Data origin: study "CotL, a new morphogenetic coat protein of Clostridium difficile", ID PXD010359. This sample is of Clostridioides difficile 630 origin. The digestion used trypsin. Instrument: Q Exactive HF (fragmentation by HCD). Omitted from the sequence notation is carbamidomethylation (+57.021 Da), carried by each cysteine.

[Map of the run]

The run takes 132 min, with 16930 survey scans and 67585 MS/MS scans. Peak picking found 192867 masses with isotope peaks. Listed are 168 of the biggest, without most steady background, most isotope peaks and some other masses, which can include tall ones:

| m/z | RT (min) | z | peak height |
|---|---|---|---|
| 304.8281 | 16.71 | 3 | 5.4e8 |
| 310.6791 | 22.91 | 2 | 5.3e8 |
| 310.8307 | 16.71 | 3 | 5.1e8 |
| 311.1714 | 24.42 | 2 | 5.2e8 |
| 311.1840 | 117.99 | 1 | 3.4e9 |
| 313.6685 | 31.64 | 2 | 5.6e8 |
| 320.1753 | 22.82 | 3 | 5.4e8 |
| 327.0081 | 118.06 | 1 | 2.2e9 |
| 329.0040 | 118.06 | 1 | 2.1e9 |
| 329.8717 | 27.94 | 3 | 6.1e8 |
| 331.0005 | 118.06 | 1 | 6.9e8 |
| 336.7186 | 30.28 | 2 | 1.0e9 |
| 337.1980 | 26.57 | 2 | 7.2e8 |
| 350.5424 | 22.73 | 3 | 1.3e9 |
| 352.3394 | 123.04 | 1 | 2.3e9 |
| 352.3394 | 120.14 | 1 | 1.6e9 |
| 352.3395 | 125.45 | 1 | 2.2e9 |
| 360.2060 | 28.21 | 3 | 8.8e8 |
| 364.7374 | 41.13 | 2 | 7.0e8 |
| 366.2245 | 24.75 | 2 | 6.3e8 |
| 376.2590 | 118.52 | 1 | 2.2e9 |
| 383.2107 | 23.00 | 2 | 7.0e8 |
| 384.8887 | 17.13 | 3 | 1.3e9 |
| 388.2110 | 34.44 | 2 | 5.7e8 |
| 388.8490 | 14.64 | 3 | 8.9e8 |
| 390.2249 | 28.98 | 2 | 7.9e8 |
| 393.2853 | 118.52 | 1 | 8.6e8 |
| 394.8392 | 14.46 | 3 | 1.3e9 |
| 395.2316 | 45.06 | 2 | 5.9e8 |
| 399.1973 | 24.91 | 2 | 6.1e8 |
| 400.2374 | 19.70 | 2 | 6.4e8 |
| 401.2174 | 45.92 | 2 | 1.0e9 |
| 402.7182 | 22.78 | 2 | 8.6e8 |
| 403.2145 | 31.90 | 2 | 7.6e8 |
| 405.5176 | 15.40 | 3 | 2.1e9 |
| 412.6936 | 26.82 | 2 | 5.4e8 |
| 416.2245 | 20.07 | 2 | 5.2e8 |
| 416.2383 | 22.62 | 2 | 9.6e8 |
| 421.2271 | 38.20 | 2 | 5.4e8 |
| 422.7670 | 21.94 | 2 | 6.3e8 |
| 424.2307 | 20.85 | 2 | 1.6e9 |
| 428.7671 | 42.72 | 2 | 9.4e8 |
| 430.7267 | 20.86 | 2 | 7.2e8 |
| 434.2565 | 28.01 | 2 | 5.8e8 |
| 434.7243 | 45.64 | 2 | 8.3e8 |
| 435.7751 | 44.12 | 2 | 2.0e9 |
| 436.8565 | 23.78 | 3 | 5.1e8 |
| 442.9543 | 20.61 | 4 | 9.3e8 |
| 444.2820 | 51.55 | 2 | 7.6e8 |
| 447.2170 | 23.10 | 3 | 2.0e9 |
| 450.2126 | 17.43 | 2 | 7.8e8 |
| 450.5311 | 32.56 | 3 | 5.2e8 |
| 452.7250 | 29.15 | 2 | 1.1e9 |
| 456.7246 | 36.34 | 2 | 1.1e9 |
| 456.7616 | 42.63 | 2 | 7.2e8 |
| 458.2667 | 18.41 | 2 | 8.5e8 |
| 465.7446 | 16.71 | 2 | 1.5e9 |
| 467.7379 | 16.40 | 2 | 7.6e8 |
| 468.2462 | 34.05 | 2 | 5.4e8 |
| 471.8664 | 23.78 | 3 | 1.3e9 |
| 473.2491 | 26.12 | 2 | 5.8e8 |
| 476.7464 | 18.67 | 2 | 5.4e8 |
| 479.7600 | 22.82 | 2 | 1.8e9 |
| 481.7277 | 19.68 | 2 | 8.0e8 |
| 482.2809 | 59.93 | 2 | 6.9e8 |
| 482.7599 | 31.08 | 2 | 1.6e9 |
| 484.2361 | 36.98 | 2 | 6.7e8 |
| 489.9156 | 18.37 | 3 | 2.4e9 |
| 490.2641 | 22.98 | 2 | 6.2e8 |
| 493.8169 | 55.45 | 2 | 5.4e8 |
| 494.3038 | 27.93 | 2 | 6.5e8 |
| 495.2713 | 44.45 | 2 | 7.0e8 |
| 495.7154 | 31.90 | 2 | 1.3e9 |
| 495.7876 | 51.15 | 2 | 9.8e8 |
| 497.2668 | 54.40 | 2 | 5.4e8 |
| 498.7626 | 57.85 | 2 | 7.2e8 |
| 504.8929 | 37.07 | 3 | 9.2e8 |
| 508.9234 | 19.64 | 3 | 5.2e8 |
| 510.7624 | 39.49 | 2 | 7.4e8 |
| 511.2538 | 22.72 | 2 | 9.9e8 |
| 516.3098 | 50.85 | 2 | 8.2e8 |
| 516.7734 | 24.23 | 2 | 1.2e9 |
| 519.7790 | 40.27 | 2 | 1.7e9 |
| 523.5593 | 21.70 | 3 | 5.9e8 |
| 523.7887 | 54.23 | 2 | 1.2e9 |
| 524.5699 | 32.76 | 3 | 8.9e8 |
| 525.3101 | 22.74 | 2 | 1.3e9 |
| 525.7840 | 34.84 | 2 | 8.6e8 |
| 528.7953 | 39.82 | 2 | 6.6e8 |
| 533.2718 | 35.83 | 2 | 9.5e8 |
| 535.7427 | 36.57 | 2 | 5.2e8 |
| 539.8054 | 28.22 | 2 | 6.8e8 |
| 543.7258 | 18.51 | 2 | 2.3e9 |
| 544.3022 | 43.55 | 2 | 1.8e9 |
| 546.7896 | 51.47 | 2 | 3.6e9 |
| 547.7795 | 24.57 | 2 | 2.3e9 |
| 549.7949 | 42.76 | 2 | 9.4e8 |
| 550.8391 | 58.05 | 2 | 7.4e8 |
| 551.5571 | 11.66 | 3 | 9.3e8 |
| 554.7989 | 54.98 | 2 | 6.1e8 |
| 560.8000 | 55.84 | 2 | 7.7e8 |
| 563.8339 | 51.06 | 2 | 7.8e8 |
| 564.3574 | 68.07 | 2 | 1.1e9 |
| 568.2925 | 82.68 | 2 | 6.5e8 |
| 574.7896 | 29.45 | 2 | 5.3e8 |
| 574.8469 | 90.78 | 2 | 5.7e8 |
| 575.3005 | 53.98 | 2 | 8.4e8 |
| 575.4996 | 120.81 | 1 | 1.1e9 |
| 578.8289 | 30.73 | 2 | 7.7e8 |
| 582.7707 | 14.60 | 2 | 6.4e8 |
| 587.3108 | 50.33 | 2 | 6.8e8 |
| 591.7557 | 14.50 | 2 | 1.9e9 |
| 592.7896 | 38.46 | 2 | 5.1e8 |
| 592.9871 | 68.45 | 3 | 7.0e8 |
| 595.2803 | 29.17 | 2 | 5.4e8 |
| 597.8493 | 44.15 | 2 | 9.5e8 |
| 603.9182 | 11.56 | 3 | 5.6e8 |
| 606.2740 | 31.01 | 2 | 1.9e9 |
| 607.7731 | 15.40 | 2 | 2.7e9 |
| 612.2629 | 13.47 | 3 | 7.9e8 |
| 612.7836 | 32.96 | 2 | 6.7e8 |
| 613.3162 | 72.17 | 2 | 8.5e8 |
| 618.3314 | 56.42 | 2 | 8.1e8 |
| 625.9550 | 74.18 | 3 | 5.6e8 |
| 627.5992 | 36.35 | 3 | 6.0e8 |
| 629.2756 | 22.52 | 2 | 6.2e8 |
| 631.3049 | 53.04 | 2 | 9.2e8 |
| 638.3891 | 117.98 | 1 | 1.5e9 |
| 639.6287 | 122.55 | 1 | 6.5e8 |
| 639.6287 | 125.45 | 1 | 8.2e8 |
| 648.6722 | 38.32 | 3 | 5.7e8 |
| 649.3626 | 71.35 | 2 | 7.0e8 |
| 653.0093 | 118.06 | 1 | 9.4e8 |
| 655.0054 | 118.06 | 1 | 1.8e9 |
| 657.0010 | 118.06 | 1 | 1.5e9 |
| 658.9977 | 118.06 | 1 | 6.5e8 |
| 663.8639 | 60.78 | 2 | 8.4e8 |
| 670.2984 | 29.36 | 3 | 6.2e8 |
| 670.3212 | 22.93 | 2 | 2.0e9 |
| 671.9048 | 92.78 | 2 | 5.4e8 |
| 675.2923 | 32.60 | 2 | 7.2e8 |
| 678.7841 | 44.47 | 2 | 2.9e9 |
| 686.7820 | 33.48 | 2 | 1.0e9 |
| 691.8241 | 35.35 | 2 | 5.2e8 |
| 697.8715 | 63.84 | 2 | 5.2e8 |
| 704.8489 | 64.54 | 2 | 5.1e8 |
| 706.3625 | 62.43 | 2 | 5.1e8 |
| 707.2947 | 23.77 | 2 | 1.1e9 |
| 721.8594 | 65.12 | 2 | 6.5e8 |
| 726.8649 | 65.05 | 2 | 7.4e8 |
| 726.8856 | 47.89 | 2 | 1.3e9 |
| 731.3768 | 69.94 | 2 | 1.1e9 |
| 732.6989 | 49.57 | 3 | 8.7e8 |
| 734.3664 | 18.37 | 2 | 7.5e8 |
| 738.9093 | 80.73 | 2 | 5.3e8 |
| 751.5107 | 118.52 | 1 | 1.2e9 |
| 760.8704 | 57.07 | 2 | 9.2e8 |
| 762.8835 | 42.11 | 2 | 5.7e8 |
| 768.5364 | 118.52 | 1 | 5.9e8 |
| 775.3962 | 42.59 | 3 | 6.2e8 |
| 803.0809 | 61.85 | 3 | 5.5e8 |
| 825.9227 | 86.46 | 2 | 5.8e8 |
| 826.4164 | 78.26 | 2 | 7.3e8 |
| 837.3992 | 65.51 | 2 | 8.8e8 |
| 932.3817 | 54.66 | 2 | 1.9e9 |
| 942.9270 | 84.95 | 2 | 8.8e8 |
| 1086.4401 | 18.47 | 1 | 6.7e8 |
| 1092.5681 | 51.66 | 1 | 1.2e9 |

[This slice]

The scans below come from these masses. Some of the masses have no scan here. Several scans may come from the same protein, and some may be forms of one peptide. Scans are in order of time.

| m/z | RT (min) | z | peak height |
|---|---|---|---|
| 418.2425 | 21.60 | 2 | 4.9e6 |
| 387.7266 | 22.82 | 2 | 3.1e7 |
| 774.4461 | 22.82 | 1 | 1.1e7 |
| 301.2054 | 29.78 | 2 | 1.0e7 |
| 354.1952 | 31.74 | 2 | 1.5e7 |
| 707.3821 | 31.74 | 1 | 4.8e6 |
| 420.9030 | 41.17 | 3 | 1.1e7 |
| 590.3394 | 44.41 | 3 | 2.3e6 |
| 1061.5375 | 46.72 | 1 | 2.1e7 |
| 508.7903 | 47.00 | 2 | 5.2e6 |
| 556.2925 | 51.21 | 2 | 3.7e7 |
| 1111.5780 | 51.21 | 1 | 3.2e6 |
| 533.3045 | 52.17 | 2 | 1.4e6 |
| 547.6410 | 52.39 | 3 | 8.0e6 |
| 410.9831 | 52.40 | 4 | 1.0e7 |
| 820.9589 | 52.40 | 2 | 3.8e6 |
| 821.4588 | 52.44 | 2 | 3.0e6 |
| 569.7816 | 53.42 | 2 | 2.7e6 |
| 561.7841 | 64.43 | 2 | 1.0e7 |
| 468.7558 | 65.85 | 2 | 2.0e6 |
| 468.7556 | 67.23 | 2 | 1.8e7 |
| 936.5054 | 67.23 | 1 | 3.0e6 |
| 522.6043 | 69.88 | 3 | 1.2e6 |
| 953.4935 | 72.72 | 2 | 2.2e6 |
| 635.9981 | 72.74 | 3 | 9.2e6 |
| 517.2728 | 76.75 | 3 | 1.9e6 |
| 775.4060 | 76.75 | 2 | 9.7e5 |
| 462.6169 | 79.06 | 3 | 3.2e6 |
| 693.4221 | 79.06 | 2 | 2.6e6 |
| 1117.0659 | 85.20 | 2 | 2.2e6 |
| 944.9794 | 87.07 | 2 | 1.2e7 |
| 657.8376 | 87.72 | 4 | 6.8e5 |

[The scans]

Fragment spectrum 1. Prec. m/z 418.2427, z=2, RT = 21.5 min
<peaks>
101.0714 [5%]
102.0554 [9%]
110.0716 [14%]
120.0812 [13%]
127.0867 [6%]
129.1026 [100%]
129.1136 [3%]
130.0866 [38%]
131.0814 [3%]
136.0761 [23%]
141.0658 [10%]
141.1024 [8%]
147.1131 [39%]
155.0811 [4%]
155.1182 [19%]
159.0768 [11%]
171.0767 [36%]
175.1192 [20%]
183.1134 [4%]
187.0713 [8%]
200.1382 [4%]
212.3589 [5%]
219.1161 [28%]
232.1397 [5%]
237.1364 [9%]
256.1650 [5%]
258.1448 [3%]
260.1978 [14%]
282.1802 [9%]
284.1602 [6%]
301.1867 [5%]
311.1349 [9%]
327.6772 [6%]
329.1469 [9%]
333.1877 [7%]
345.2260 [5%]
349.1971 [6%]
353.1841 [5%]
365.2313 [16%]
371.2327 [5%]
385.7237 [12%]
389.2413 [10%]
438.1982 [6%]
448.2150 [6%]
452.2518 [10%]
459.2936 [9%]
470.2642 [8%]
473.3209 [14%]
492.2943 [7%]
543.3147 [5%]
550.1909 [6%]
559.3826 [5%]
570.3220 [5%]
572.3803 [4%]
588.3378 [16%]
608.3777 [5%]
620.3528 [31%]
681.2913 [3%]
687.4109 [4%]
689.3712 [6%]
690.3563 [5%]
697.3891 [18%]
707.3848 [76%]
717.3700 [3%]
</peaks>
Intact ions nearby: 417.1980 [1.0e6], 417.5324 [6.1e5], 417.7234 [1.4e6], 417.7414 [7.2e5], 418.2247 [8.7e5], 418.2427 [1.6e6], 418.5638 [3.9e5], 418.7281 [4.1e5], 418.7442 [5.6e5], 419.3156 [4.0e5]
Peptide candidates:
- KSGAGFLR, 85%
- none of these, 15%
Peak identities:
y7 707.3848
y6 620.3528
y1 175.1192
imm. F 120.0812
y4 492.2943
y7-H2O 689.3712
y7-NH3 690.3563
imm. R 129.1136

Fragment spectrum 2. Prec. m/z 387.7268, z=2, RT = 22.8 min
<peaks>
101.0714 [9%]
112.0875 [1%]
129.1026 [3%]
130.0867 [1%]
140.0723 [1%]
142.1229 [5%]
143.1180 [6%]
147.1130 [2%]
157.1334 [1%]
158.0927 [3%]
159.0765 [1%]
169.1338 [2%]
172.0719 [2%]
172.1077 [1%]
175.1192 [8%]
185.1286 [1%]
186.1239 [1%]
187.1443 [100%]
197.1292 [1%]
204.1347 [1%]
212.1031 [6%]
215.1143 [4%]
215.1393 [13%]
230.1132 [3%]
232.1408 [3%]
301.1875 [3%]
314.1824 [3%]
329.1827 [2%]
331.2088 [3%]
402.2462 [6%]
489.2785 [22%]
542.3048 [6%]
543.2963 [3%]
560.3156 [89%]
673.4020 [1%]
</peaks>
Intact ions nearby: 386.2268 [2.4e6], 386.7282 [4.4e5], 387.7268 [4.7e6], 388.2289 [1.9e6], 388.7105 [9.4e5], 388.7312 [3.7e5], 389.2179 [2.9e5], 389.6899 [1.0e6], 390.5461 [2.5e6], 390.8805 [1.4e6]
Peptide candidates:
- TIASAVGR, 99%
Peak identities:
a2 187.1443
y6 560.3156
y5 489.2785
b2 215.1393
y1 175.1192
internal-ASA-H2O 212.1031
y4 402.2462
y6-H2O 542.3048
y2-NH3 215.1143
y1-NH3 158.0927
y3-NH3 314.1824
y3 331.2088
y2 232.1408
internal-ASA 230.1132
internal-ASAV 329.1827
y7 673.4020
internal-AS 159.0765
imm. R-NH3 112.0875
b2-H2O 197.1292
internal-IA-CO 157.1334
internal-IA 185.1286

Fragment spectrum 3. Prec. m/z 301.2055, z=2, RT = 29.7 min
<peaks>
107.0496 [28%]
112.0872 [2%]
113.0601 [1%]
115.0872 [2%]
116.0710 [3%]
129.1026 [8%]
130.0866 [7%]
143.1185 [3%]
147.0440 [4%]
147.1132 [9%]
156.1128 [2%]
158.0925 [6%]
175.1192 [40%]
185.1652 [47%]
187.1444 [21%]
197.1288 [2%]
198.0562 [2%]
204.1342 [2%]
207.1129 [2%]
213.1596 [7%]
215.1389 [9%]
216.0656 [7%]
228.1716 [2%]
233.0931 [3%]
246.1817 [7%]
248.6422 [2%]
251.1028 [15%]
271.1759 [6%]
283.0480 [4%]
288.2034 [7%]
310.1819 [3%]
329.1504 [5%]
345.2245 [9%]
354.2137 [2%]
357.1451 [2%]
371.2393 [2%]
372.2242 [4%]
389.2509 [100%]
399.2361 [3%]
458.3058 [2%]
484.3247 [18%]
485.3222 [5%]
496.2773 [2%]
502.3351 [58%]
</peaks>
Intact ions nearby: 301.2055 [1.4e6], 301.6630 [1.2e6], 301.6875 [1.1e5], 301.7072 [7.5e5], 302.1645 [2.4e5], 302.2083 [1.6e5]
Peptide candidates: no confident match

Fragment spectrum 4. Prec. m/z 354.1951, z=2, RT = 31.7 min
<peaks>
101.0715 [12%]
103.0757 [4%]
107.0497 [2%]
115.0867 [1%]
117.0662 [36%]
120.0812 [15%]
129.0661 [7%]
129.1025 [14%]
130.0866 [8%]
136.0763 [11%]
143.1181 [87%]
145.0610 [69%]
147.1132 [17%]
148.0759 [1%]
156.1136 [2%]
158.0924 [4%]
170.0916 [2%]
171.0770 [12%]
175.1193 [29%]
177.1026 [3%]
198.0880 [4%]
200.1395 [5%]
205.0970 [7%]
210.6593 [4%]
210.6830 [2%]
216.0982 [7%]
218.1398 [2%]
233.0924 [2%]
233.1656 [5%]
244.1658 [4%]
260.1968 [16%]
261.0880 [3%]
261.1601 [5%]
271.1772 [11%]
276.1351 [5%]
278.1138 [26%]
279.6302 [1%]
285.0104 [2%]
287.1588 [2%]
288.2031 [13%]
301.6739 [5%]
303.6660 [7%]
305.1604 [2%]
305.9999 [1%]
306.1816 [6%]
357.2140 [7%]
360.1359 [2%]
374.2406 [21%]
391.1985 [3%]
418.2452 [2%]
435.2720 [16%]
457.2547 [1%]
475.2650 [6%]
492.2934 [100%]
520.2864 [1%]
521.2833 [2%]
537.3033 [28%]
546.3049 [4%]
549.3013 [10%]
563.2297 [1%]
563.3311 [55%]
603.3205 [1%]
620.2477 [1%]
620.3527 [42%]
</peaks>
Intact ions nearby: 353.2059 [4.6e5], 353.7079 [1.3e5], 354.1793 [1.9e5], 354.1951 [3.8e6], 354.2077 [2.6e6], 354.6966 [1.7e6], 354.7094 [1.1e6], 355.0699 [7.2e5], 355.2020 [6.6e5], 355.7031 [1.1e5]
Against scan 1, this peptide measures about 128.10 Da lighter. Shared peaks include scan 1's y1, y4 and y6.
Peptide candidates:
- SGAGFLR, 99%
Peak identities:
y4 492.2934
b2 145.0610
y5 563.3311
y6 620.3527
a2 117.0662
y1 175.1193
y3 435.2720
imm. F 120.0812
y2 288.2031
internal-GA-CO 101.0715
y2-NH3 271.1772
internal-GA 129.0661
internal-GF 205.0970
b3 216.0982
y4-NH3 475.2650
internal-FL 261.1601
internal-FL-CO 233.1656
internal-AGF 276.1351
b3-H2O 198.0880
y1-NH3 158.0924
y5-NH3 546.3049
internal-GF-CO 177.1026
y3-NH3 418.2452
y6-NH3 603.3205

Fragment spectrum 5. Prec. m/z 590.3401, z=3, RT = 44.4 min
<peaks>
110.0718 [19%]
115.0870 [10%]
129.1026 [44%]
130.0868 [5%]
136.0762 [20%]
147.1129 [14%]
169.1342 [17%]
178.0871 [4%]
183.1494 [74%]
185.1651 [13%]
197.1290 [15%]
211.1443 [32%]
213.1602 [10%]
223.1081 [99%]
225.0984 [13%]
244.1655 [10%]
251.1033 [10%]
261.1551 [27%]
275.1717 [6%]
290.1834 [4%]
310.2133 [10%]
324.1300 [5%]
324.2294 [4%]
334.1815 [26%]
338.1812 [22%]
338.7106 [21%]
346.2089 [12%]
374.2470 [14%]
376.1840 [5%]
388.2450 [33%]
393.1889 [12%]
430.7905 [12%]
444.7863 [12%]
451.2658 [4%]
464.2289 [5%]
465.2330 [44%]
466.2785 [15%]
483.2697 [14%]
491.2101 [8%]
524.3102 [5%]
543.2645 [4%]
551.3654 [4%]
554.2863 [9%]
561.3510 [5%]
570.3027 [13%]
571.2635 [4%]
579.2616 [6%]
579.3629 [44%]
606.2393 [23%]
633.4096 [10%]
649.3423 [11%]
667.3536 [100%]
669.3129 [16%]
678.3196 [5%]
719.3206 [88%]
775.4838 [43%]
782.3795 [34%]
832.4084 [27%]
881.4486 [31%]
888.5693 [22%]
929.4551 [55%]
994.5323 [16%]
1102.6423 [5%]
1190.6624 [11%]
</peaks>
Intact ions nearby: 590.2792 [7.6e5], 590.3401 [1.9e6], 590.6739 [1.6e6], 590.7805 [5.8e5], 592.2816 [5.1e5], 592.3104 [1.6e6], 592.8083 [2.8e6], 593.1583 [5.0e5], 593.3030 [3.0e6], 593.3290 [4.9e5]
Peptide candidates:
- KLSHLPVIVDPSHAAGK, 99%
Peak identities:
y7 667.3536
b5 579.3629
y1-H2O 129.1026
b7 775.4838
y8 782.3795
b7²⁺ 388.2450
y9 881.4486
y7²⁺ 334.1815
internal-LSH 338.1812
b8 888.5693
b6²⁺ 338.7106
imm. H 110.0718
y10 994.5323
b4 466.2785
y5 483.2697
y1 147.1129
y6 570.3027
internal-PSHA 393.1889
b8²⁺ 444.7863
y4 346.2089
y12 1190.6624
y7-H2O 649.3423
internal-LPV 310.2133
y3 275.1717
internal-PSHAA 464.2289
y1-NH3 130.0868
internal-PVIVD 524.3102
b5-H2O 561.3510
a5 551.3654
b5²⁺ 290.1834
internal-LSHL 451.2658
Further peaks fit a co-eluting peptide: SYPILDDDNK (2+, m/z 590.28): b2 251.1033, y2 261.1551, y3 376.1840, y4 491.2101, y5 606.2393, y6 719.3206, y7 832.4084, y8 929.4551

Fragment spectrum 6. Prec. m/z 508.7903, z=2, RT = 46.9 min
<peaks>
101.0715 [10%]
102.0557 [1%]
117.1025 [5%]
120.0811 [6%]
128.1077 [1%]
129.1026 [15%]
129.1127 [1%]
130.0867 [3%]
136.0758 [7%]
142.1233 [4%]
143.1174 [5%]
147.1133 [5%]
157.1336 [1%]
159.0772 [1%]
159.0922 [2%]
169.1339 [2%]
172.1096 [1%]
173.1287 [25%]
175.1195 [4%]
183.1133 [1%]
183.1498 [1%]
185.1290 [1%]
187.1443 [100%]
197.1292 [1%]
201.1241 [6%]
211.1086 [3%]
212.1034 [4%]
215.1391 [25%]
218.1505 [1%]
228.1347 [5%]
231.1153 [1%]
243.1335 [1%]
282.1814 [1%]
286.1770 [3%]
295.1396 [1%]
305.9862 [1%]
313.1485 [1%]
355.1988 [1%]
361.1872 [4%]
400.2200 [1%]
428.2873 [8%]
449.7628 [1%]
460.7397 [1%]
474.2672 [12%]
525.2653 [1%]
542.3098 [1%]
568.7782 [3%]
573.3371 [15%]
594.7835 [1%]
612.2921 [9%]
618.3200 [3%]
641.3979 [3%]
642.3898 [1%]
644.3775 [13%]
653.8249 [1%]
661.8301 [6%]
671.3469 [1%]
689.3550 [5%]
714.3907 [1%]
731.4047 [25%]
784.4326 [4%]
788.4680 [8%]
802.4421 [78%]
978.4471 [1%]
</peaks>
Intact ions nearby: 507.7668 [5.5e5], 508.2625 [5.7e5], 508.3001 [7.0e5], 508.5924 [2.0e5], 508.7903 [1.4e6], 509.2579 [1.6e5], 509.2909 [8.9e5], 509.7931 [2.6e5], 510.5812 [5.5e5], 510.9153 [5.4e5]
Against scan 2, the neutral mass is about 242.13 Da heavier. Shared peaks include that scan's b2. Shifted by that mass: scan 2's y2 to 474.2672 (y4 here), y3 to 573.3371 (y5 here), y4 to 644.3775 (y6 here), y5 to 731.4047 (y7 here), y6 to 802.4421 (y8 here).
Peptide candidates:
- TIASAVGREI, 99%
Peak identities:
a2 187.1443
y8 802.4421
b2 215.1391
y7 731.4047
y5 573.3371
y6 644.3775
y4 474.2672
internal-AVG 228.1347
y8-H2O 784.4326
b3 286.1770
internal-IA 185.1290
internal-AS 159.0772
y2-H2O 243.1335
b2-H2O 197.1292
internal-IA-CO 157.1336
imm. E 102.0557
b4-H2O 355.1988
y3-NH3 400.2200
imm. R 129.1127

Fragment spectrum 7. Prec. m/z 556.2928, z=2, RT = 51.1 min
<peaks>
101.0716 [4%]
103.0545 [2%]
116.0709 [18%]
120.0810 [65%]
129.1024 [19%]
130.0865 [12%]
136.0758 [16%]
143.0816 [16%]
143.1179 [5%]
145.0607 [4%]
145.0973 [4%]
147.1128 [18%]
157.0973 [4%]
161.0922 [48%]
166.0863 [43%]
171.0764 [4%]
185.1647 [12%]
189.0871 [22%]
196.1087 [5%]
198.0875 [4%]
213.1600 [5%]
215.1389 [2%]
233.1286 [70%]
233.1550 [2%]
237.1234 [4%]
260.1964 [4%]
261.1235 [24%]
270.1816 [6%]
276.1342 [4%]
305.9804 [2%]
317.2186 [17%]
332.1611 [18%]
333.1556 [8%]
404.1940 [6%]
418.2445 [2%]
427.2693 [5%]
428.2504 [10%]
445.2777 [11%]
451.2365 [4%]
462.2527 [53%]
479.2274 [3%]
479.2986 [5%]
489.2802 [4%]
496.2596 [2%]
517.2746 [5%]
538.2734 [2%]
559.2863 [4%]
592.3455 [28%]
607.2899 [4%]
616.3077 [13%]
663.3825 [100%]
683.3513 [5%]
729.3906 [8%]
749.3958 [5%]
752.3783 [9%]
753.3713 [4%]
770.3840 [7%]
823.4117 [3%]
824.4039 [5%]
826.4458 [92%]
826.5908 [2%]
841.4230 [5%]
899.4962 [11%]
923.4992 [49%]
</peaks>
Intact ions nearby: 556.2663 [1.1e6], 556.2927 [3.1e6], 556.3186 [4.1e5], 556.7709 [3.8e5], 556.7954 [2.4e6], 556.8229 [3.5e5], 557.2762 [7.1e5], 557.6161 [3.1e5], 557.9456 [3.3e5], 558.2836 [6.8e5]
Peptide candidates:
- TSPYAFQGLK, 99%
Peak identities:
y6 663.3825
y7 826.4458
internal-PY-CO 233.1286
imm. F 120.0810
y8²⁺ 462.2527
y8 923.4992
a2 161.0922
y5 592.3455
internal-PY 261.1235
b2 189.0871
y1-H2O 129.1024
y1 147.1128
internal-PYA 332.1611
y3 317.2186
imm. Y 136.0758
y1-NH3 130.0865
y4 445.2777
y4-NH3 428.2504
internal-FQG 333.1556
internal-AFQG 404.1940
y4-H2O 427.2693
imm. Q 101.0716
y2 260.1964
internal-PYAFQ 607.2899
internal-FQ 276.1342
b2-H2O 171.0764
internal-PYAF 479.2274

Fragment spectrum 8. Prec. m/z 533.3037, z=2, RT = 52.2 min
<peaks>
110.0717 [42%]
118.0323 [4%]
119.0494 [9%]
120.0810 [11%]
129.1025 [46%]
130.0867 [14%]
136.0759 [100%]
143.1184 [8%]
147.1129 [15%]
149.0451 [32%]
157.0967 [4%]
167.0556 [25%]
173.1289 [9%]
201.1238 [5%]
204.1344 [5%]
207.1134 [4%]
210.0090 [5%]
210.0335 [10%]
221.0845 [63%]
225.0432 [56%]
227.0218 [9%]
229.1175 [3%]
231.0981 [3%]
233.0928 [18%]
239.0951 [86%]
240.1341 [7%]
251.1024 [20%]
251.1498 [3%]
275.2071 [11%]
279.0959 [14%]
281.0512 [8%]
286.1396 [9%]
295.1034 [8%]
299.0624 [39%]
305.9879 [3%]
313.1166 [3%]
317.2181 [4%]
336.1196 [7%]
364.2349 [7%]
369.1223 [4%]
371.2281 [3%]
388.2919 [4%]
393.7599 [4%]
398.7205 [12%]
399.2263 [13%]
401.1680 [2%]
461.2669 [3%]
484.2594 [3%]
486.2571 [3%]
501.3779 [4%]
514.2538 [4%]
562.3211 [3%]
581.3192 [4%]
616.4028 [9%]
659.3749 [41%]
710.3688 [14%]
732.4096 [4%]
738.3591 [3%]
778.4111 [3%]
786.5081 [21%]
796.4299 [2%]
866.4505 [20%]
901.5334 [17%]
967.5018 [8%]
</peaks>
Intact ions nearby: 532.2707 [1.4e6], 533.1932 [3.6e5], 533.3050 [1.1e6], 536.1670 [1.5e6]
Peptide candidates:
- YDGLDLLKK with an M+1 precursor, 99%
Peak identities:
imm. Y 136.0759
y1-H2O 129.1025
y7 786.5081
a2 251.1024
y8 901.5334
y1 147.1129
b2 279.0959
y1-NH3 130.0867
internal-GLDL 399.2263
y2 275.2071
y5 616.4028
internal-DGL 286.1396
b3 336.1196
y4 501.3779
y3 388.2919
y7²⁺ 393.7599
internal-DGLD 401.1680

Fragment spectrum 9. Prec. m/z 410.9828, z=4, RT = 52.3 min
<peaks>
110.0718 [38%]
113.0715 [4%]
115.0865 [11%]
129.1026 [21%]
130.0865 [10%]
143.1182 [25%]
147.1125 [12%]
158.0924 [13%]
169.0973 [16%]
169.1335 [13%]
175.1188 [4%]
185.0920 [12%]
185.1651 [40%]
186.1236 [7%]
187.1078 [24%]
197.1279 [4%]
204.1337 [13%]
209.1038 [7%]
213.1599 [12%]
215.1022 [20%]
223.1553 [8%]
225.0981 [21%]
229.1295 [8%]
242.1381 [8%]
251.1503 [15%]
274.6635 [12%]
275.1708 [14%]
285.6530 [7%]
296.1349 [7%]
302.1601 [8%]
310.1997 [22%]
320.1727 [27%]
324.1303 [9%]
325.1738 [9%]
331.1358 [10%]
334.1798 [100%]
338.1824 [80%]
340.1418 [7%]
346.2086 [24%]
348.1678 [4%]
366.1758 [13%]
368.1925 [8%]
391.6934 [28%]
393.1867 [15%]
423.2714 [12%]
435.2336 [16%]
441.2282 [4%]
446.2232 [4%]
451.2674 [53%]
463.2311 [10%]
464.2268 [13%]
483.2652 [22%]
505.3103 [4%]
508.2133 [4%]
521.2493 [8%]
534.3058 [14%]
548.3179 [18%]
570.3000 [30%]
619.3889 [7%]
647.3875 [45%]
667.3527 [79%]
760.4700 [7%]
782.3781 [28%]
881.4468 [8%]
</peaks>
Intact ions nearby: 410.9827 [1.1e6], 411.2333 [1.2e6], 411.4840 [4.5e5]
Against scan 5, the neutral mass is about 128.10 Da lighter. Recurring here: that scan's y3, y4, y5, y6, y7, y7²⁺, y8 and y9. Shifted by that mass, divided by the ion's charge: that scan's b4 to 338.1824 (b3 here), b5 to 451.2674 (b4 here), b6²⁺ to 274.6635 (b5²⁺ here), b7 to 647.3875 (b6 here), b8 to 760.4700 (b7 here).
Peptide candidates:
- LSHLPVIVDPSHAAGK, 99%
Peak identities:
y7²⁺ 334.1798
b3 338.1824
y7 667.3527
b4 451.2674
b6 647.3875
internal-VI-CO 185.1651
imm. H 110.0718
y6 570.3000
y8 782.3781
y8²⁺ 391.6934
b3-H2O 320.1727
y4 346.2086
y2-NH3 187.1078
y5 483.2652
internal-SH 225.0981
y1-H2O 129.1026
internal-VD 215.1022
b5 548.3179
internal-SHLP 435.2336
internal-HL 251.1503
internal-PSHA 393.1867
y3 275.1708
internal-PV-CO 169.1335
y2 204.1337
internal-PSHAA 464.2268
y1 147.1125
a4 423.2714
internal-VI 213.1599
internal-PS 185.0920
b5²⁺ 274.6635
y1-NH3 130.0865
y7-H2O²⁺ 325.1738
internal-PSHAAG 521.2493
y9 881.4468
y5²⁺ 242.1381
internal-HL-CO 223.1553
internal-SHA 296.1349
y2-H2O 186.1236
y6²⁺ 285.6530
internal-HA 209.1038
a6 619.3889
b7 760.4700
internal-PV 197.1279
y9²⁺ 441.2282

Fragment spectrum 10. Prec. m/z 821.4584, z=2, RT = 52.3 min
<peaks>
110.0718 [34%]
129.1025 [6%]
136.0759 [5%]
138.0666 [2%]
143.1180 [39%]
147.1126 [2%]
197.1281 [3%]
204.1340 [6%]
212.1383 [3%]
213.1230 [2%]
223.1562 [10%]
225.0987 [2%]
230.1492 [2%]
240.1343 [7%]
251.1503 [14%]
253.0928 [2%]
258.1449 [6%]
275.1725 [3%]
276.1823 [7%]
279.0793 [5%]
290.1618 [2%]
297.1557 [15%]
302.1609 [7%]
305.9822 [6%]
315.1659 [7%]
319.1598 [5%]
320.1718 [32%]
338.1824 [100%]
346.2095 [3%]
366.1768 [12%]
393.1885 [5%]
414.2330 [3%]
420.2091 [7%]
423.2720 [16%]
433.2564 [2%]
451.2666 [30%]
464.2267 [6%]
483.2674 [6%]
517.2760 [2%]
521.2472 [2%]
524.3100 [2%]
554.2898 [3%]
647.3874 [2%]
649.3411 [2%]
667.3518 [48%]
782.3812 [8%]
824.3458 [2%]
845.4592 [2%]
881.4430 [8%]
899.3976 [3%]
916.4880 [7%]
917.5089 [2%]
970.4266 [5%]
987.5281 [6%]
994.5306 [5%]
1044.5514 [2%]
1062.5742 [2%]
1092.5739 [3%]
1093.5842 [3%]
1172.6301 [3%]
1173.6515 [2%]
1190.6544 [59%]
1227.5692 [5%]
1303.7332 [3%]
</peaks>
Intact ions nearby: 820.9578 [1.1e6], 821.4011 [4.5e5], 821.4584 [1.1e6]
Peptide candidates:
- LSHLPVIVDPSHAAGK with an M+1 precursor, 99%
Peak identities:
b3 338.1824
y12 1190.6544
y7 667.3518
imm. H 110.0718
b3-H2O 320.1718
b4 451.2666
a4 423.2720
internal-HL 251.1503
internal-HL-CO 223.1562
y9 881.4430
y8 782.3812
internal-PSHAA 464.2267
y3-NH3 258.1449
y5 483.2674
y2 204.1340
y1-H2O 129.1025
y10 994.5306
internal-PSHA 393.1885
y13 1303.7332
internal-PV 197.1281
y4 346.2095
y3 275.1725
y7-H2O 649.3411
y1 147.1126
internal-SH 225.0987
b6 647.3874
b4-H2O 433.2564
internal-PVIVD 524.3100
internal-PSHAAG 521.2472

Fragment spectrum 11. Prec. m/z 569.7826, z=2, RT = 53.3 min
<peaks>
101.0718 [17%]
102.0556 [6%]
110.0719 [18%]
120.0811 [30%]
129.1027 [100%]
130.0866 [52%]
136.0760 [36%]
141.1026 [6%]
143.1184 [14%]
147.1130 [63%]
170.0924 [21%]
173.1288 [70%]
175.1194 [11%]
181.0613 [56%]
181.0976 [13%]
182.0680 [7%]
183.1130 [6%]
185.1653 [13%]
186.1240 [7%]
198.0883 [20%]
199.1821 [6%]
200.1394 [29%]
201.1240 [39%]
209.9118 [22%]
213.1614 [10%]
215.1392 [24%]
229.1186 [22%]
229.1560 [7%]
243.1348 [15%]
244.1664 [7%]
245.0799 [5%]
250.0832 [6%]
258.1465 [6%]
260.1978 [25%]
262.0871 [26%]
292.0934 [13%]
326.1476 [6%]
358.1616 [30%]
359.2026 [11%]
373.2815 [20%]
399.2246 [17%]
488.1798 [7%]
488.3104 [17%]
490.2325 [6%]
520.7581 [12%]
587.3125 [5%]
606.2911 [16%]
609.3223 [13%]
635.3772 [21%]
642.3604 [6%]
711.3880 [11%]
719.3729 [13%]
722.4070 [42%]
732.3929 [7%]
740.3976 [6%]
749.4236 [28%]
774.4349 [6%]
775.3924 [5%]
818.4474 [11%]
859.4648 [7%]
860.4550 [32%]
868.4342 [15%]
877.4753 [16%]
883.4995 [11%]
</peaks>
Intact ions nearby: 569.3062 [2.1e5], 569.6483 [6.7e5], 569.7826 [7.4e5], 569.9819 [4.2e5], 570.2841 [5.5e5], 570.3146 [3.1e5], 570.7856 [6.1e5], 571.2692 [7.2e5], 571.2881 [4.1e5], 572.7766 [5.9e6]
Peptide candidates:
- NM[Oxidation]QNFDLLK, 99%
Peak identities:
y1-H2O 129.1027
y1 147.1130
y1-NH3 130.0866
y7-NH3 860.4550
imm. F 120.0811
y6 749.4236
b2 262.0871
y2 260.1978
y5 635.3772
b2-CH4SO 198.0883
y3 373.2815
imm. Q 101.0718
y4 488.3104
y7 877.4753
y6-NH3 732.3929
y7-H2O 859.4648
b3-CH4SO 326.1476
internal-NFDL 490.2325

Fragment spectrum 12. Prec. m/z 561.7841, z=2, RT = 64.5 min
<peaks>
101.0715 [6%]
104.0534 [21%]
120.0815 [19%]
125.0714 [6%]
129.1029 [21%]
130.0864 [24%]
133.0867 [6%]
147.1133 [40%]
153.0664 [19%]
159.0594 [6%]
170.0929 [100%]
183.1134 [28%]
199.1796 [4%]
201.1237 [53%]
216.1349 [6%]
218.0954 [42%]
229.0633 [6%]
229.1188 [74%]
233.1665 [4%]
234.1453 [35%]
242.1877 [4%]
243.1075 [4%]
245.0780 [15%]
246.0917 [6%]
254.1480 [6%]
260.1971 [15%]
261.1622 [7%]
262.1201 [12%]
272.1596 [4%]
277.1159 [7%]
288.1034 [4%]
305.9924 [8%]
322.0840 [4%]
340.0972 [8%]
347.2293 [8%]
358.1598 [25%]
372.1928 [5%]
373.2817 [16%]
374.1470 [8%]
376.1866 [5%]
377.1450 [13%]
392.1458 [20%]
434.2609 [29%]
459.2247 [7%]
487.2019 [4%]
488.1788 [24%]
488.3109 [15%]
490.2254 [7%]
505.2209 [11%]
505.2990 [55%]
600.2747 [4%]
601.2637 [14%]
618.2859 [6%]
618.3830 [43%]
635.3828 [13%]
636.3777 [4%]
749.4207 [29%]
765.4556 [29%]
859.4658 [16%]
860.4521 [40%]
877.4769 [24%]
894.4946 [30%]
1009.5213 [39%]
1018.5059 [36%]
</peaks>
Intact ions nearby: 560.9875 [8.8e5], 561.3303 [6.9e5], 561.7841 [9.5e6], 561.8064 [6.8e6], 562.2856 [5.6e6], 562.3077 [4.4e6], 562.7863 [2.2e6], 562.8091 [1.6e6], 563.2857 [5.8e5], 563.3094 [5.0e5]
Against scan 11, the neutral mass is about 16.00 Da lighter. The peaks in common include scan 11's y1, y2, y3, y4, y5, y6 and y7. Moved by the same mass: scan 11's b2 to 246.0917.
Peptide candidates:
- NMQNFDLLK, 99%
Peak identities:
a2 218.0954
y1 147.1133
y7-NH3 860.4521
y6 749.4207
y1-NH3 130.0864
y7 877.4769
imm. M 104.0534
y1-H2O 129.1029
imm. F 120.0815
y7-H2O 859.4658
y3 373.2817
y4 488.3109
y2 260.1971
y5 635.3828
internal-NFD 377.1450
b3 374.1470
b2-NH3 229.0633
b2 246.0917
imm. Q 101.0715
internal-FDL 376.1866
y2-H2O 242.1877
Further peaks fit a co-eluting peptide: LDEFIASISK (2+, m/z 561.81): b2 229.1188, y2 234.1453, y3 347.2293, b3 358.1598, y4 434.2609, y5 505.2990, y6 618.3830, y7 765.4556, y8 894.4946, y9 1009.5213

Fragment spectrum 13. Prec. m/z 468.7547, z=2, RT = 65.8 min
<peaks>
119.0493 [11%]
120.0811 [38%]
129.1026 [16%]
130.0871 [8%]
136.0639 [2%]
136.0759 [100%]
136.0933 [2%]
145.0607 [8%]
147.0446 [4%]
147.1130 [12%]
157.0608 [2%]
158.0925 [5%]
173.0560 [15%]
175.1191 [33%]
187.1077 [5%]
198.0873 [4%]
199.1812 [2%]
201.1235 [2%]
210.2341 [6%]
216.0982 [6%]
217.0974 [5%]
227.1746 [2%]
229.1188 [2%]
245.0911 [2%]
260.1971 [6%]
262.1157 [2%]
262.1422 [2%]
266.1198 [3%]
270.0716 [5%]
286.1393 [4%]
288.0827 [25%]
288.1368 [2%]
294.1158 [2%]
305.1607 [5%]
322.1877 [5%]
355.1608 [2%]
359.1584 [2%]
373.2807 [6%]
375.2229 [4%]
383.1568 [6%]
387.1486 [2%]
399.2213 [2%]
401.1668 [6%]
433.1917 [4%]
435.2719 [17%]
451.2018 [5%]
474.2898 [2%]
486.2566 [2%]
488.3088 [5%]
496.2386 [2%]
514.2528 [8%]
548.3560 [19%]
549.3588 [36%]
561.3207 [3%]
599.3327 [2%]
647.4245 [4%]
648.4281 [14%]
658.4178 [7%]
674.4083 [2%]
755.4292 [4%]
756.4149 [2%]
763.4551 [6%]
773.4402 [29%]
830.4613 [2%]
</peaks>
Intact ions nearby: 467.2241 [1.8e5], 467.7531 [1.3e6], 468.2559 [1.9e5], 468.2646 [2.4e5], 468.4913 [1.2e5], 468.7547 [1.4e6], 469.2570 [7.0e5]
Peptide candidates:
- YDGLDLLK, 99%
Peak identities:
imm. Y 136.0759
y7 773.4402
y1-H2O 129.1026
y1 147.1130
y1-NH3 130.0871
y6 658.4178
internal-DGLD 401.1668
y3 373.2807
y2 260.1971
y4 488.3088
y7-H2O 755.4292
internal-DGL 286.1393
y7-NH3 756.4149
internal-GLDL 399.2213

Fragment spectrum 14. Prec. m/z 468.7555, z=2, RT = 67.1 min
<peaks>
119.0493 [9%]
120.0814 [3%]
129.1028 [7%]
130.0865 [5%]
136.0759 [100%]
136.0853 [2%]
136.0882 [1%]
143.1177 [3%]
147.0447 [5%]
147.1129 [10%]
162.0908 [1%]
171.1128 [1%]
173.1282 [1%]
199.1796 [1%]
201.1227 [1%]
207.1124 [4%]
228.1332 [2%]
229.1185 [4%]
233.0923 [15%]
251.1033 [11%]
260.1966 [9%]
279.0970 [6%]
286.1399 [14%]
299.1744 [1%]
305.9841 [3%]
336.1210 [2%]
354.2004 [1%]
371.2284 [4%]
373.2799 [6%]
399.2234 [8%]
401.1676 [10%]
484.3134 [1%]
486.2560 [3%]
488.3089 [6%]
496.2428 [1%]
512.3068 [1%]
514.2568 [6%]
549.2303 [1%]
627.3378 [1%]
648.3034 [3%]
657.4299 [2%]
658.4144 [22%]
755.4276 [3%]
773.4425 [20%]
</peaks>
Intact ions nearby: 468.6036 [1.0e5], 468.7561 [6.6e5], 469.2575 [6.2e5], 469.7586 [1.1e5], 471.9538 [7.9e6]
Same precursor as scan 13. The peaks in common include scan 13's y1, y2, y3, y4, y6 and y7.
Peptide candidates:
- YDGLDLLK, 99%
Peak identities:
imm. Y 136.0759
y6 658.4144
y7 773.4425
internal-DGL 286.1399
a2 251.1033
internal-DGLD 401.1676
y1 147.1129
y2 260.1966
internal-GLDL 399.2234
y1-H2O 129.1028
b2 279.0970
y4 488.3089
y3 373.2799
y1-NH3 130.0865
internal-LD 229.1185
y7-H2O 755.4276
internal-GL-CO 143.1177
b3 336.1210
internal-LD-CO 201.1227
internal-GL 171.1128

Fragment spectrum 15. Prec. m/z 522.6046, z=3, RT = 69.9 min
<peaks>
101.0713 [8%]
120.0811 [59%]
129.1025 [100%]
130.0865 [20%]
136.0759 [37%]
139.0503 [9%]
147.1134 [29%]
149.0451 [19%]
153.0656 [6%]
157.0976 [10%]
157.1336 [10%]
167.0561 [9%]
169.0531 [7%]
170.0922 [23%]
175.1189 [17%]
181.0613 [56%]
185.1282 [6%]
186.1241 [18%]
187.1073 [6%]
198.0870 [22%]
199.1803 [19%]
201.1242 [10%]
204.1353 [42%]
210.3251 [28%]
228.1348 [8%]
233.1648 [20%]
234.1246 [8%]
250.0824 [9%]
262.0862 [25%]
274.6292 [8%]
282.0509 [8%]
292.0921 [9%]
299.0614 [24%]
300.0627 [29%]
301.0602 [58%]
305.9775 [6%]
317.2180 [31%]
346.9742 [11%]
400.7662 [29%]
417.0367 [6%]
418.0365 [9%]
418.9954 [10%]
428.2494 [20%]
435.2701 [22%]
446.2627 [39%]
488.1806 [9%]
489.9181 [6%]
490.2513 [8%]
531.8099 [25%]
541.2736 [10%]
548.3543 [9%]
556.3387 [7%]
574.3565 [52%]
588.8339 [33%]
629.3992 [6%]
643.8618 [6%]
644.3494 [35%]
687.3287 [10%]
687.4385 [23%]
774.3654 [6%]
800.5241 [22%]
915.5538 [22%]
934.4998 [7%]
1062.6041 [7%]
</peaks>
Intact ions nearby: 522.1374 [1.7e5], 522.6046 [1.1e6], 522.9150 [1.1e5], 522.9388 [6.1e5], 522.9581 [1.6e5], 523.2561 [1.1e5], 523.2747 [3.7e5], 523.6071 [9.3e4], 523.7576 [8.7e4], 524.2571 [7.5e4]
Against scan 11, this peptide measures about 427.24 Da heavier. Shared peaks include scan 11's b2 and y1. Shifted by that mass: scan 11's y2 to 687.4385 (y6 here), y3 to 800.5241 (y7 here), y4 to 915.5538 (y8 here), y5 to 1062.6041 (y9 here).
Peptide candidates:
- NM[Oxidation]QNFDLLKELGK, 99%
Peak identities:
y1-H2O 129.1025
imm. F 120.0811
y5 574.3565
y2 204.1353
y4 446.2627
y11-NH3²⁺ 644.3494
y10²⁺ 588.8339
y3 317.2180
y1 147.1134
y7²⁺ 400.7662
b2 262.0862
y9²⁺ 531.8099
y6 687.4385
y7 800.5241
y8 915.5538
b2-CH4SO 198.0870
y1-NH3 130.0865
y4-H2O 428.2494
y2-H2O 186.1241
imm. Q 101.0713
y9 1062.6041
y5-H2O 556.3387
y11-H2O²⁺ 643.8618
y2-NH3 187.1073

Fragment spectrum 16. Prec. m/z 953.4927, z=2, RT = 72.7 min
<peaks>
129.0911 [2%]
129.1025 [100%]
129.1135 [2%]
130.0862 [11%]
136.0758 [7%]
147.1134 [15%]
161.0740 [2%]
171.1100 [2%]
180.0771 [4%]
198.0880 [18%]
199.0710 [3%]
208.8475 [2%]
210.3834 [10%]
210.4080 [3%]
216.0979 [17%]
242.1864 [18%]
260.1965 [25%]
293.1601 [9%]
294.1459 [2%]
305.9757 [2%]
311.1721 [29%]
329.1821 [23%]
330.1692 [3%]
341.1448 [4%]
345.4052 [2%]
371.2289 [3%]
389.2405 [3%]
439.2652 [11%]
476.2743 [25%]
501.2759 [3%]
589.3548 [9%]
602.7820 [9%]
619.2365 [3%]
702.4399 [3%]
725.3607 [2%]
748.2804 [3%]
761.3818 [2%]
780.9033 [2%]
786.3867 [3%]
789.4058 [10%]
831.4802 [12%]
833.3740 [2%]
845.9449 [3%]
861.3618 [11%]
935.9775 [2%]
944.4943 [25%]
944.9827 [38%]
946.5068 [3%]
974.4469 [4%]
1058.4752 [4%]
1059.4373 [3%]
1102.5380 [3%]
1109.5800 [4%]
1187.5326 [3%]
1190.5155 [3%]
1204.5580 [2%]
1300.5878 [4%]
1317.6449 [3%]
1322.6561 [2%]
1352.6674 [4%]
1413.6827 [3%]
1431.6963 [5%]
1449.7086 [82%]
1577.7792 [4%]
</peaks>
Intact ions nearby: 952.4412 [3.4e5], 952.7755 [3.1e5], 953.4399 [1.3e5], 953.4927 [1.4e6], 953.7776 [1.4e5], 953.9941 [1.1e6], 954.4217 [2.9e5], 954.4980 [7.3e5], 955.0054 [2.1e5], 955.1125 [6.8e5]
Peptide candidates:
- QSIKPNEYDELISELK, 99%
Peak identities:
y1-H2O 129.1025
y12 1449.7086
p-NH3²⁺ 944.9827
b3-H2O 311.1721
y4 476.2743
y2 260.1965
p-H2O²⁺ 944.4943
b3 329.1821
b2-H2O 198.0880
y2-H2O 242.1864
b2 216.0979
y1 147.1134
y7 831.4802
b4-H2O 439.2652
y1-NH3 130.0862
y13²⁺ 789.4058
y5 589.3548
b10²⁺ 602.7820
imm. Y 136.0758
y12-H2O 1431.6963
y11 1352.6674
y13 1577.7792
y9 1109.5800
internal-PNE 341.1448
b11-NH3 1300.5878
b9-NH3 1058.4752
y6 702.4399
y14²⁺ 845.9449
b10-NH3 1187.5326
y3 389.2405
internal-PNEYDE 748.2804
y8 946.5068
internal-PNEYD 619.2365
b2-NH3 199.0710
b11 1317.6449
b12-NH3 1413.6827
y3-H2O 371.2289
y13-NH3²⁺ 780.9033
y12²⁺ 725.3607
b10 1204.5580

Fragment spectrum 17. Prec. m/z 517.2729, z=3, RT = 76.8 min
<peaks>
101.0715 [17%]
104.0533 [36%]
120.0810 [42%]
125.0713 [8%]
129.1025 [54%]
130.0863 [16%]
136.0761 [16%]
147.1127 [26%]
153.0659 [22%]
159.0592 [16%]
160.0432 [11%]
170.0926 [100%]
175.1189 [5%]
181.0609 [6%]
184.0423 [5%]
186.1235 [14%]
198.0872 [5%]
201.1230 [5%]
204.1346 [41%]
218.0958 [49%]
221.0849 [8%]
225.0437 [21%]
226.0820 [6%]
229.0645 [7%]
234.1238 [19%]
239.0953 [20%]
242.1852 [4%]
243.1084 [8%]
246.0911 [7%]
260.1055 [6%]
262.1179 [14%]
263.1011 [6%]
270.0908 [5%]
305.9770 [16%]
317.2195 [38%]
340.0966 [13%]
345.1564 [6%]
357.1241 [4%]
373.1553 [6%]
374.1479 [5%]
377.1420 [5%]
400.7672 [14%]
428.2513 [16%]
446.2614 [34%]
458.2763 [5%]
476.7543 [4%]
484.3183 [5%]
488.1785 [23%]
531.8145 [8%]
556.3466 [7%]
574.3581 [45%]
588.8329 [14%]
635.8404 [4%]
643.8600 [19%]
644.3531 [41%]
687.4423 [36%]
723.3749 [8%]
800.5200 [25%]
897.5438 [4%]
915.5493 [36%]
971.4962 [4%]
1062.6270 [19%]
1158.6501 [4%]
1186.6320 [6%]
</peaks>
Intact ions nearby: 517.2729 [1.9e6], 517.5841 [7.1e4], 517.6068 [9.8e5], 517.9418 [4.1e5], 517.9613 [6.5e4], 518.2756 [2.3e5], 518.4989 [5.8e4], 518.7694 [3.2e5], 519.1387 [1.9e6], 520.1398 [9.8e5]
Relative to scan 15, the neutral mass is about 16.00 Da lighter. Shared peaks include that scan's y5, y6, y7, y7²⁺, y8, y9, y9²⁺ and y10²⁺. Moved by the same mass: that scan's b2 to 246.0911.
Peptide candidates:
- NMQNFDLLKELGK, 99%
Peak identities:
y1-H2O 129.1025
a2 218.0958
y5 574.3581
imm. F 120.0810
y11-NH3²⁺ 644.3531
y2 204.1346
y3 317.2195
y8 915.5493
imm. M 104.0533
y6 687.4423
y4 446.2614
y1 147.1127
y7 800.5200
y9 1062.6270
internal-NF-CO 234.1238
y11-H2O²⁺ 643.8600
imm. Q 101.0715
y4-H2O 428.2513
y1-NH3 130.0863
y7²⁺ 400.7672
y2-H2O 186.1235
internal-NF 262.1179
y10²⁺ 588.8329
y9²⁺ 531.8145
internal-QN 243.1084
b2 246.0911
b2-NH3 229.0645
y5-H2O 556.3466
internal-FD 263.1011
internal-MQ 260.1055
y8²⁺ 458.2763
b3 374.1479
internal-LK 242.1852
b3-NH3 357.1241
y10-H2O 1158.6501
y8-H2O 897.5438

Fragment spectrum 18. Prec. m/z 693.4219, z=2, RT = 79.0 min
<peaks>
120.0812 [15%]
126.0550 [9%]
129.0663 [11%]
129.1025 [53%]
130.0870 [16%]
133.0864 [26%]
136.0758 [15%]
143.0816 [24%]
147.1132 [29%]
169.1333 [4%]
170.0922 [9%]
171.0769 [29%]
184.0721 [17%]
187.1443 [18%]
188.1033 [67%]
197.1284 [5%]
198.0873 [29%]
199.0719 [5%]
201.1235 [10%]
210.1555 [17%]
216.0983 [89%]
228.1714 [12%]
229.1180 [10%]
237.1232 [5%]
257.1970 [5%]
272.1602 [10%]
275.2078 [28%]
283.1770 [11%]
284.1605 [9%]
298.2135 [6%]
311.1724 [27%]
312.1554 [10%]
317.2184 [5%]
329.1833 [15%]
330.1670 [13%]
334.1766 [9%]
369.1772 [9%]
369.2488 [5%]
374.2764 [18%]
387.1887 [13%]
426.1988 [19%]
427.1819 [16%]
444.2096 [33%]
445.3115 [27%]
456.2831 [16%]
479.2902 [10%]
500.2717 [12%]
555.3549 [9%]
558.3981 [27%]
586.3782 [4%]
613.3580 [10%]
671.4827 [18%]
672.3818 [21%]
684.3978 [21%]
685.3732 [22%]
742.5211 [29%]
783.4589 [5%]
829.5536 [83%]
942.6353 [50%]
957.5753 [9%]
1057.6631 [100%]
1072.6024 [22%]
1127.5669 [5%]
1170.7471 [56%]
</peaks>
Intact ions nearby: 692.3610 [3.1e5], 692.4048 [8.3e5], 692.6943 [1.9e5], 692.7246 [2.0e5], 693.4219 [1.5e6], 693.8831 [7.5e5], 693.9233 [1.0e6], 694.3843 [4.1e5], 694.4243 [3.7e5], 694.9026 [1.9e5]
Peptide candidates:
- NTLDLSAILAVKK, 99%
Peak identities:
y10 1057.6631
b2 216.0983
y8 829.5536
a2 188.1033
y11 1170.7471
y1-H2O 129.1025
y9 942.6353
b4 444.2096
y1 147.1132
b2-H2O 198.0873
y7 742.5211
y2 275.2078
b3-H2O 311.1724
y4 445.3115
y5 558.3981
b4-H2O 426.1988
y6 671.4827
y3 374.2764
b4-NH3 427.1819
y1-NH3 130.0870
b3 329.1833
internal-DLSA 387.1887
internal-TLD 330.1670
internal-VK 228.1714
internal-LD 229.1180
internal-LSA 272.1602
internal-LS 201.1235
b3-NH3 312.1554
internal-AIL 298.2135
internal-AILA 369.2488
y2-H2O 257.1970
b2-NH3 199.0719

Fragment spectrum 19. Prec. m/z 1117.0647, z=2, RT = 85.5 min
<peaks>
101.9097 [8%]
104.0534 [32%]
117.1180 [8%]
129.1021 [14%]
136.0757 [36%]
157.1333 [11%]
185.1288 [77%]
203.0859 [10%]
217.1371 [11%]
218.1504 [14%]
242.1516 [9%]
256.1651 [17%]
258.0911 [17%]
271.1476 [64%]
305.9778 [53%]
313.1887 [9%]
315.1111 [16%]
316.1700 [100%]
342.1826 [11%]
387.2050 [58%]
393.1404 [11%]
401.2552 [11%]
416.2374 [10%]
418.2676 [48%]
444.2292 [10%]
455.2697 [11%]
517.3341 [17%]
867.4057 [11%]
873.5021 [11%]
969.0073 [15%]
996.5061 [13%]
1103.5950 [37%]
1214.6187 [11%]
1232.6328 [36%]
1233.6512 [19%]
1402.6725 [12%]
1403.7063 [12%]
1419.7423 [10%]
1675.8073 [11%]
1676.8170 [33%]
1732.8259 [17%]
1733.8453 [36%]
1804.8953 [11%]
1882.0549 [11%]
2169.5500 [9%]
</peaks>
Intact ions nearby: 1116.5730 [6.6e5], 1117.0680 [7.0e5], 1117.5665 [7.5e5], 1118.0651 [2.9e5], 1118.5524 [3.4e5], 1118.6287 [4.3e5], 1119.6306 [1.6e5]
Peptide candidates:
- IAMIAGPCSVETEDQIVSIAK with an M+1 precursor, 98%
Peak identities:
b3 316.1700
b2 185.1288
internal-AMIA 387.2050
y4 418.2676
y10 1103.5950
y11 1232.6328
y15 M+1 1676.8170
imm. M 104.0534
internal-PC 258.0911
y16 1732.8259
y5 517.3341
internal-GPC 315.1111
y2 218.1504
y1-H2O 129.1021
y15 1675.8073
a2 157.1333
y11-H2O 1214.6187
y8 873.5021
internal-AM 203.0859
internal-QI 242.1516

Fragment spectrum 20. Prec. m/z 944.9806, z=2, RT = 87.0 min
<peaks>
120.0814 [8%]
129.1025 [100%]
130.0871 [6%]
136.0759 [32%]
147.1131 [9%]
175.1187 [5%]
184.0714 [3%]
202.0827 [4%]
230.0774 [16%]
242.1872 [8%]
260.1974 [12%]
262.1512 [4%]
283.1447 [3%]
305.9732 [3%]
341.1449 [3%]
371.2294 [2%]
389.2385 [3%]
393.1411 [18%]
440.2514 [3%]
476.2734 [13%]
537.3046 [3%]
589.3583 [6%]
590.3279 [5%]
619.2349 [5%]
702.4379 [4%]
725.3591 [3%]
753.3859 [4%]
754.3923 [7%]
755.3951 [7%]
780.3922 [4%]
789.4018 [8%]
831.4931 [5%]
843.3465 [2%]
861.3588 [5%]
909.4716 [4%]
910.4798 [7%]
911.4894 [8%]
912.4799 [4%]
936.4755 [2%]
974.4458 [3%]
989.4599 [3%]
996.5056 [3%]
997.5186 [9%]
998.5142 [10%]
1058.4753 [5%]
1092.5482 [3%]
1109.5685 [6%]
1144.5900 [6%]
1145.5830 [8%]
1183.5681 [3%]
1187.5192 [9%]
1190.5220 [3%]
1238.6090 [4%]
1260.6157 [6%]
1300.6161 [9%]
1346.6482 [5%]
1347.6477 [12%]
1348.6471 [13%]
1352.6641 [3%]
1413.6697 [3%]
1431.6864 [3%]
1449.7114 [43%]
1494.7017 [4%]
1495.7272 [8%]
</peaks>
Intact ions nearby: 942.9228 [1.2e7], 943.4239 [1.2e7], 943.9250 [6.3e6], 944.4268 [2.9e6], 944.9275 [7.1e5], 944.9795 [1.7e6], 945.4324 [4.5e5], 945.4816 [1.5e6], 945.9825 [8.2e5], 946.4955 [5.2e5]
Against scan 16, the neutral mass is about 17.02 Da lighter. The peaks in common include that scan's y5, y6, y7, y9, y11, y12, y12²⁺ and y13²⁺. Moved by the same mass: scan 16's b10 to 1187.5192, b11 to 1300.6161.
Peptide candidates:
- [Gln->pyro-Glu]-QSIKPNEYDELISELK, 99%
Peak identities:
y1-H2O 129.1025
y12 1449.7114
imm. Y 136.0759
y4 476.2734
y2 260.1974
b11 1300.6161
y1 147.1131
b10 1187.5192
y2-H2O 242.1872
y13²⁺ 789.4018
y9 1109.5685
y5 589.3583
y1-NH3 130.0871
internal-PNEYD 619.2349
y7 831.4931
b9 1058.4753
y6 702.4379
y10 1238.6090
b7 780.3922
internal-PNE 341.1449
y12-H2O 1431.6864
y9-NH3 1092.5482
b12 1413.6697
y12²⁺ 725.3591
b4 440.2514
y3 389.2385
y11 1352.6641
b5 537.3046
p-NH3²⁺ 936.4755
y3-H2O 371.2294

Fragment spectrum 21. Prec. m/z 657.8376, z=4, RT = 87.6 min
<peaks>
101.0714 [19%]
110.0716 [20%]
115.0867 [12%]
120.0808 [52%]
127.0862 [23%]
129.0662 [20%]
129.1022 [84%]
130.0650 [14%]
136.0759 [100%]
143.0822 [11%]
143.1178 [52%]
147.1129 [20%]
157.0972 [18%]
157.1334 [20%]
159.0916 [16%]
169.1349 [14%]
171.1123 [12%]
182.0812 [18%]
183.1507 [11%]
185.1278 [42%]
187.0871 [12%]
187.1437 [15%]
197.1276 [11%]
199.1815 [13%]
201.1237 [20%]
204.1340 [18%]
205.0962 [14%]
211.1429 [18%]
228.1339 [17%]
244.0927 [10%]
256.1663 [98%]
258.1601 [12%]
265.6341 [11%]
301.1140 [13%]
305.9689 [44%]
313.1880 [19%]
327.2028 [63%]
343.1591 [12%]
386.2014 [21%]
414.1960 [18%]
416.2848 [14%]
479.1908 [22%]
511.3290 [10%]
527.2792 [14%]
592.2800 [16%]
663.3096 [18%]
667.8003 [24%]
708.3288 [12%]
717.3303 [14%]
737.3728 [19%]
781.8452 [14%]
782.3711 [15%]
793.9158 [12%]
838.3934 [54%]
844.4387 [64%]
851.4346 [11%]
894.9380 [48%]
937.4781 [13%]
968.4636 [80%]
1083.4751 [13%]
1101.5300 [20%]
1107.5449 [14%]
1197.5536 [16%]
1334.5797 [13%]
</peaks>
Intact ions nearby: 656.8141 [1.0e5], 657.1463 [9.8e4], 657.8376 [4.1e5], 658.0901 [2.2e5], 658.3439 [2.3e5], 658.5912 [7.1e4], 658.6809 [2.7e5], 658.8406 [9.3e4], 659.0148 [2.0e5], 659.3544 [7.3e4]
Peptide candidates:
- AAIAVGADGLIIEVHNDPAHALCDGK with an M+1 precursor, 99%
Peak identities:
b3 256.1663
y1-H2O 129.1022
y9 968.4636
b4 327.2028
y15²⁺ 838.3934
y16²⁺ 894.9380
y12²⁺ 667.8003
y4 479.1908
y21²⁺ 1101.5300
imm. H 110.0716
y1 147.1129
y2 204.1340
y6 663.3096
internal-AVG 228.1339
y5 592.2800
y7-H2O 782.3711
y14²⁺ 781.8452
y13²⁺ 717.3303
internal-GADG 301.1140
y12 1334.5797
y10 1083.4751
a2 115.0867
y13-H2O²⁺ 708.3288
internal-VGAD 343.1591
b2 143.0822
internal-GAD 244.0927

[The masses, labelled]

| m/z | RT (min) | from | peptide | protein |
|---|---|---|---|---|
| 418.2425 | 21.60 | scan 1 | KSGAGFLR | aroF1 |
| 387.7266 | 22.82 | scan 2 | TIASAVGR | aroF1 |
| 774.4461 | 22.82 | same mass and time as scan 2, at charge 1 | TIASAVGR | aroF1 |
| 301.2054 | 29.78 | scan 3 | unassigned | - |
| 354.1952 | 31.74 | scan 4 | SGAGFLR | aroF1 |
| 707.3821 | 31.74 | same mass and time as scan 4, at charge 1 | SGAGFLR | aroF1 |
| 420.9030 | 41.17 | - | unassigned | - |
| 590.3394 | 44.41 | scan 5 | KLSHLPVIVDPSHAAGK | aroF1 |
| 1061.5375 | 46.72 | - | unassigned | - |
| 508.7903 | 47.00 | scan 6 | TIASAVGREI | aroF1 |
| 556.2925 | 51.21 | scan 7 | TSPYAFQGLK | aroF1 |
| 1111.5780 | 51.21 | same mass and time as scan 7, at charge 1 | TSPYAFQGLK | aroF1 |
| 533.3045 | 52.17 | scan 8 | YDGLDLLKK with an M+1 precursor | aroF1 |
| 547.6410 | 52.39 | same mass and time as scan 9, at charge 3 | LSHLPVIVDPSHAAGK | aroF1 |
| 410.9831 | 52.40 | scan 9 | LSHLPVIVDPSHAAGK | aroF1 |
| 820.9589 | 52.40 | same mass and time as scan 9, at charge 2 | LSHLPVIVDPSHAAGK | aroF1 |
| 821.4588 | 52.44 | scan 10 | LSHLPVIVDPSHAAGK with an M+1 precursor | aroF1 |
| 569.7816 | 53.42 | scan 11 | NM[Oxidation]QNFDLLK | aroF1 |
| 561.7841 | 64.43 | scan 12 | NMQNFDLLK | aroF1 |
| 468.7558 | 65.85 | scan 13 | YDGLDLLK | aroF1 |
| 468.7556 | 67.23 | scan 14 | YDGLDLLK | aroF1 |
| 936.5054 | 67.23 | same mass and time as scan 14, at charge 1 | YDGLDLLK | aroF1 |
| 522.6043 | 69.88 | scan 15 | NM[Oxidation]QNFDLLKELGK | aroF1 |
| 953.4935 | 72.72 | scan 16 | QSIKPNEYDELISELK | aroF1 |
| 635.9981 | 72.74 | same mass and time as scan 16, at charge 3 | QSIKPNEYDELISELK | aroF1 |
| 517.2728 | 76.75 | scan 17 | NMQNFDLLKELGK | aroF1 |
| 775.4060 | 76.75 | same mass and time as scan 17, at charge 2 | NMQNFDLLKELGK | aroF1 |
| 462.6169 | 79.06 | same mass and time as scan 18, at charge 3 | NTLDLSAILAVKK | aroF1 |
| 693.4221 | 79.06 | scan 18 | NTLDLSAILAVKK | aroF1 |
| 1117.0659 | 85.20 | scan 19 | IAMIAGPCSVETEDQIVSIAK with an M+1 precursor | aroF1 |
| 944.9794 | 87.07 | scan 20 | [Gln->pyro-Glu]-QSIKPNEYDELISELK | aroF1 |
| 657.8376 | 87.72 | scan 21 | AAIAVGADGLIIEVHNDPAHALCDGK with an M+1 precursor | aroF1 |

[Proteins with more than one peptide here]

- Scans 1, 2, 4, 5, 6, 7, 8, 9, 10, 11, 12, 13, 14, 15, 16, 17, 18, 19, 20 and 21: 15 peptides of 3-deoxy-D-arabino-heptulosonate 7-phosphate synthase (aroF1, Q187E1). These scans cover residues 95-115, 119-126, 134-152, 187-199, 248-276 and 286-337 of its 337 residues.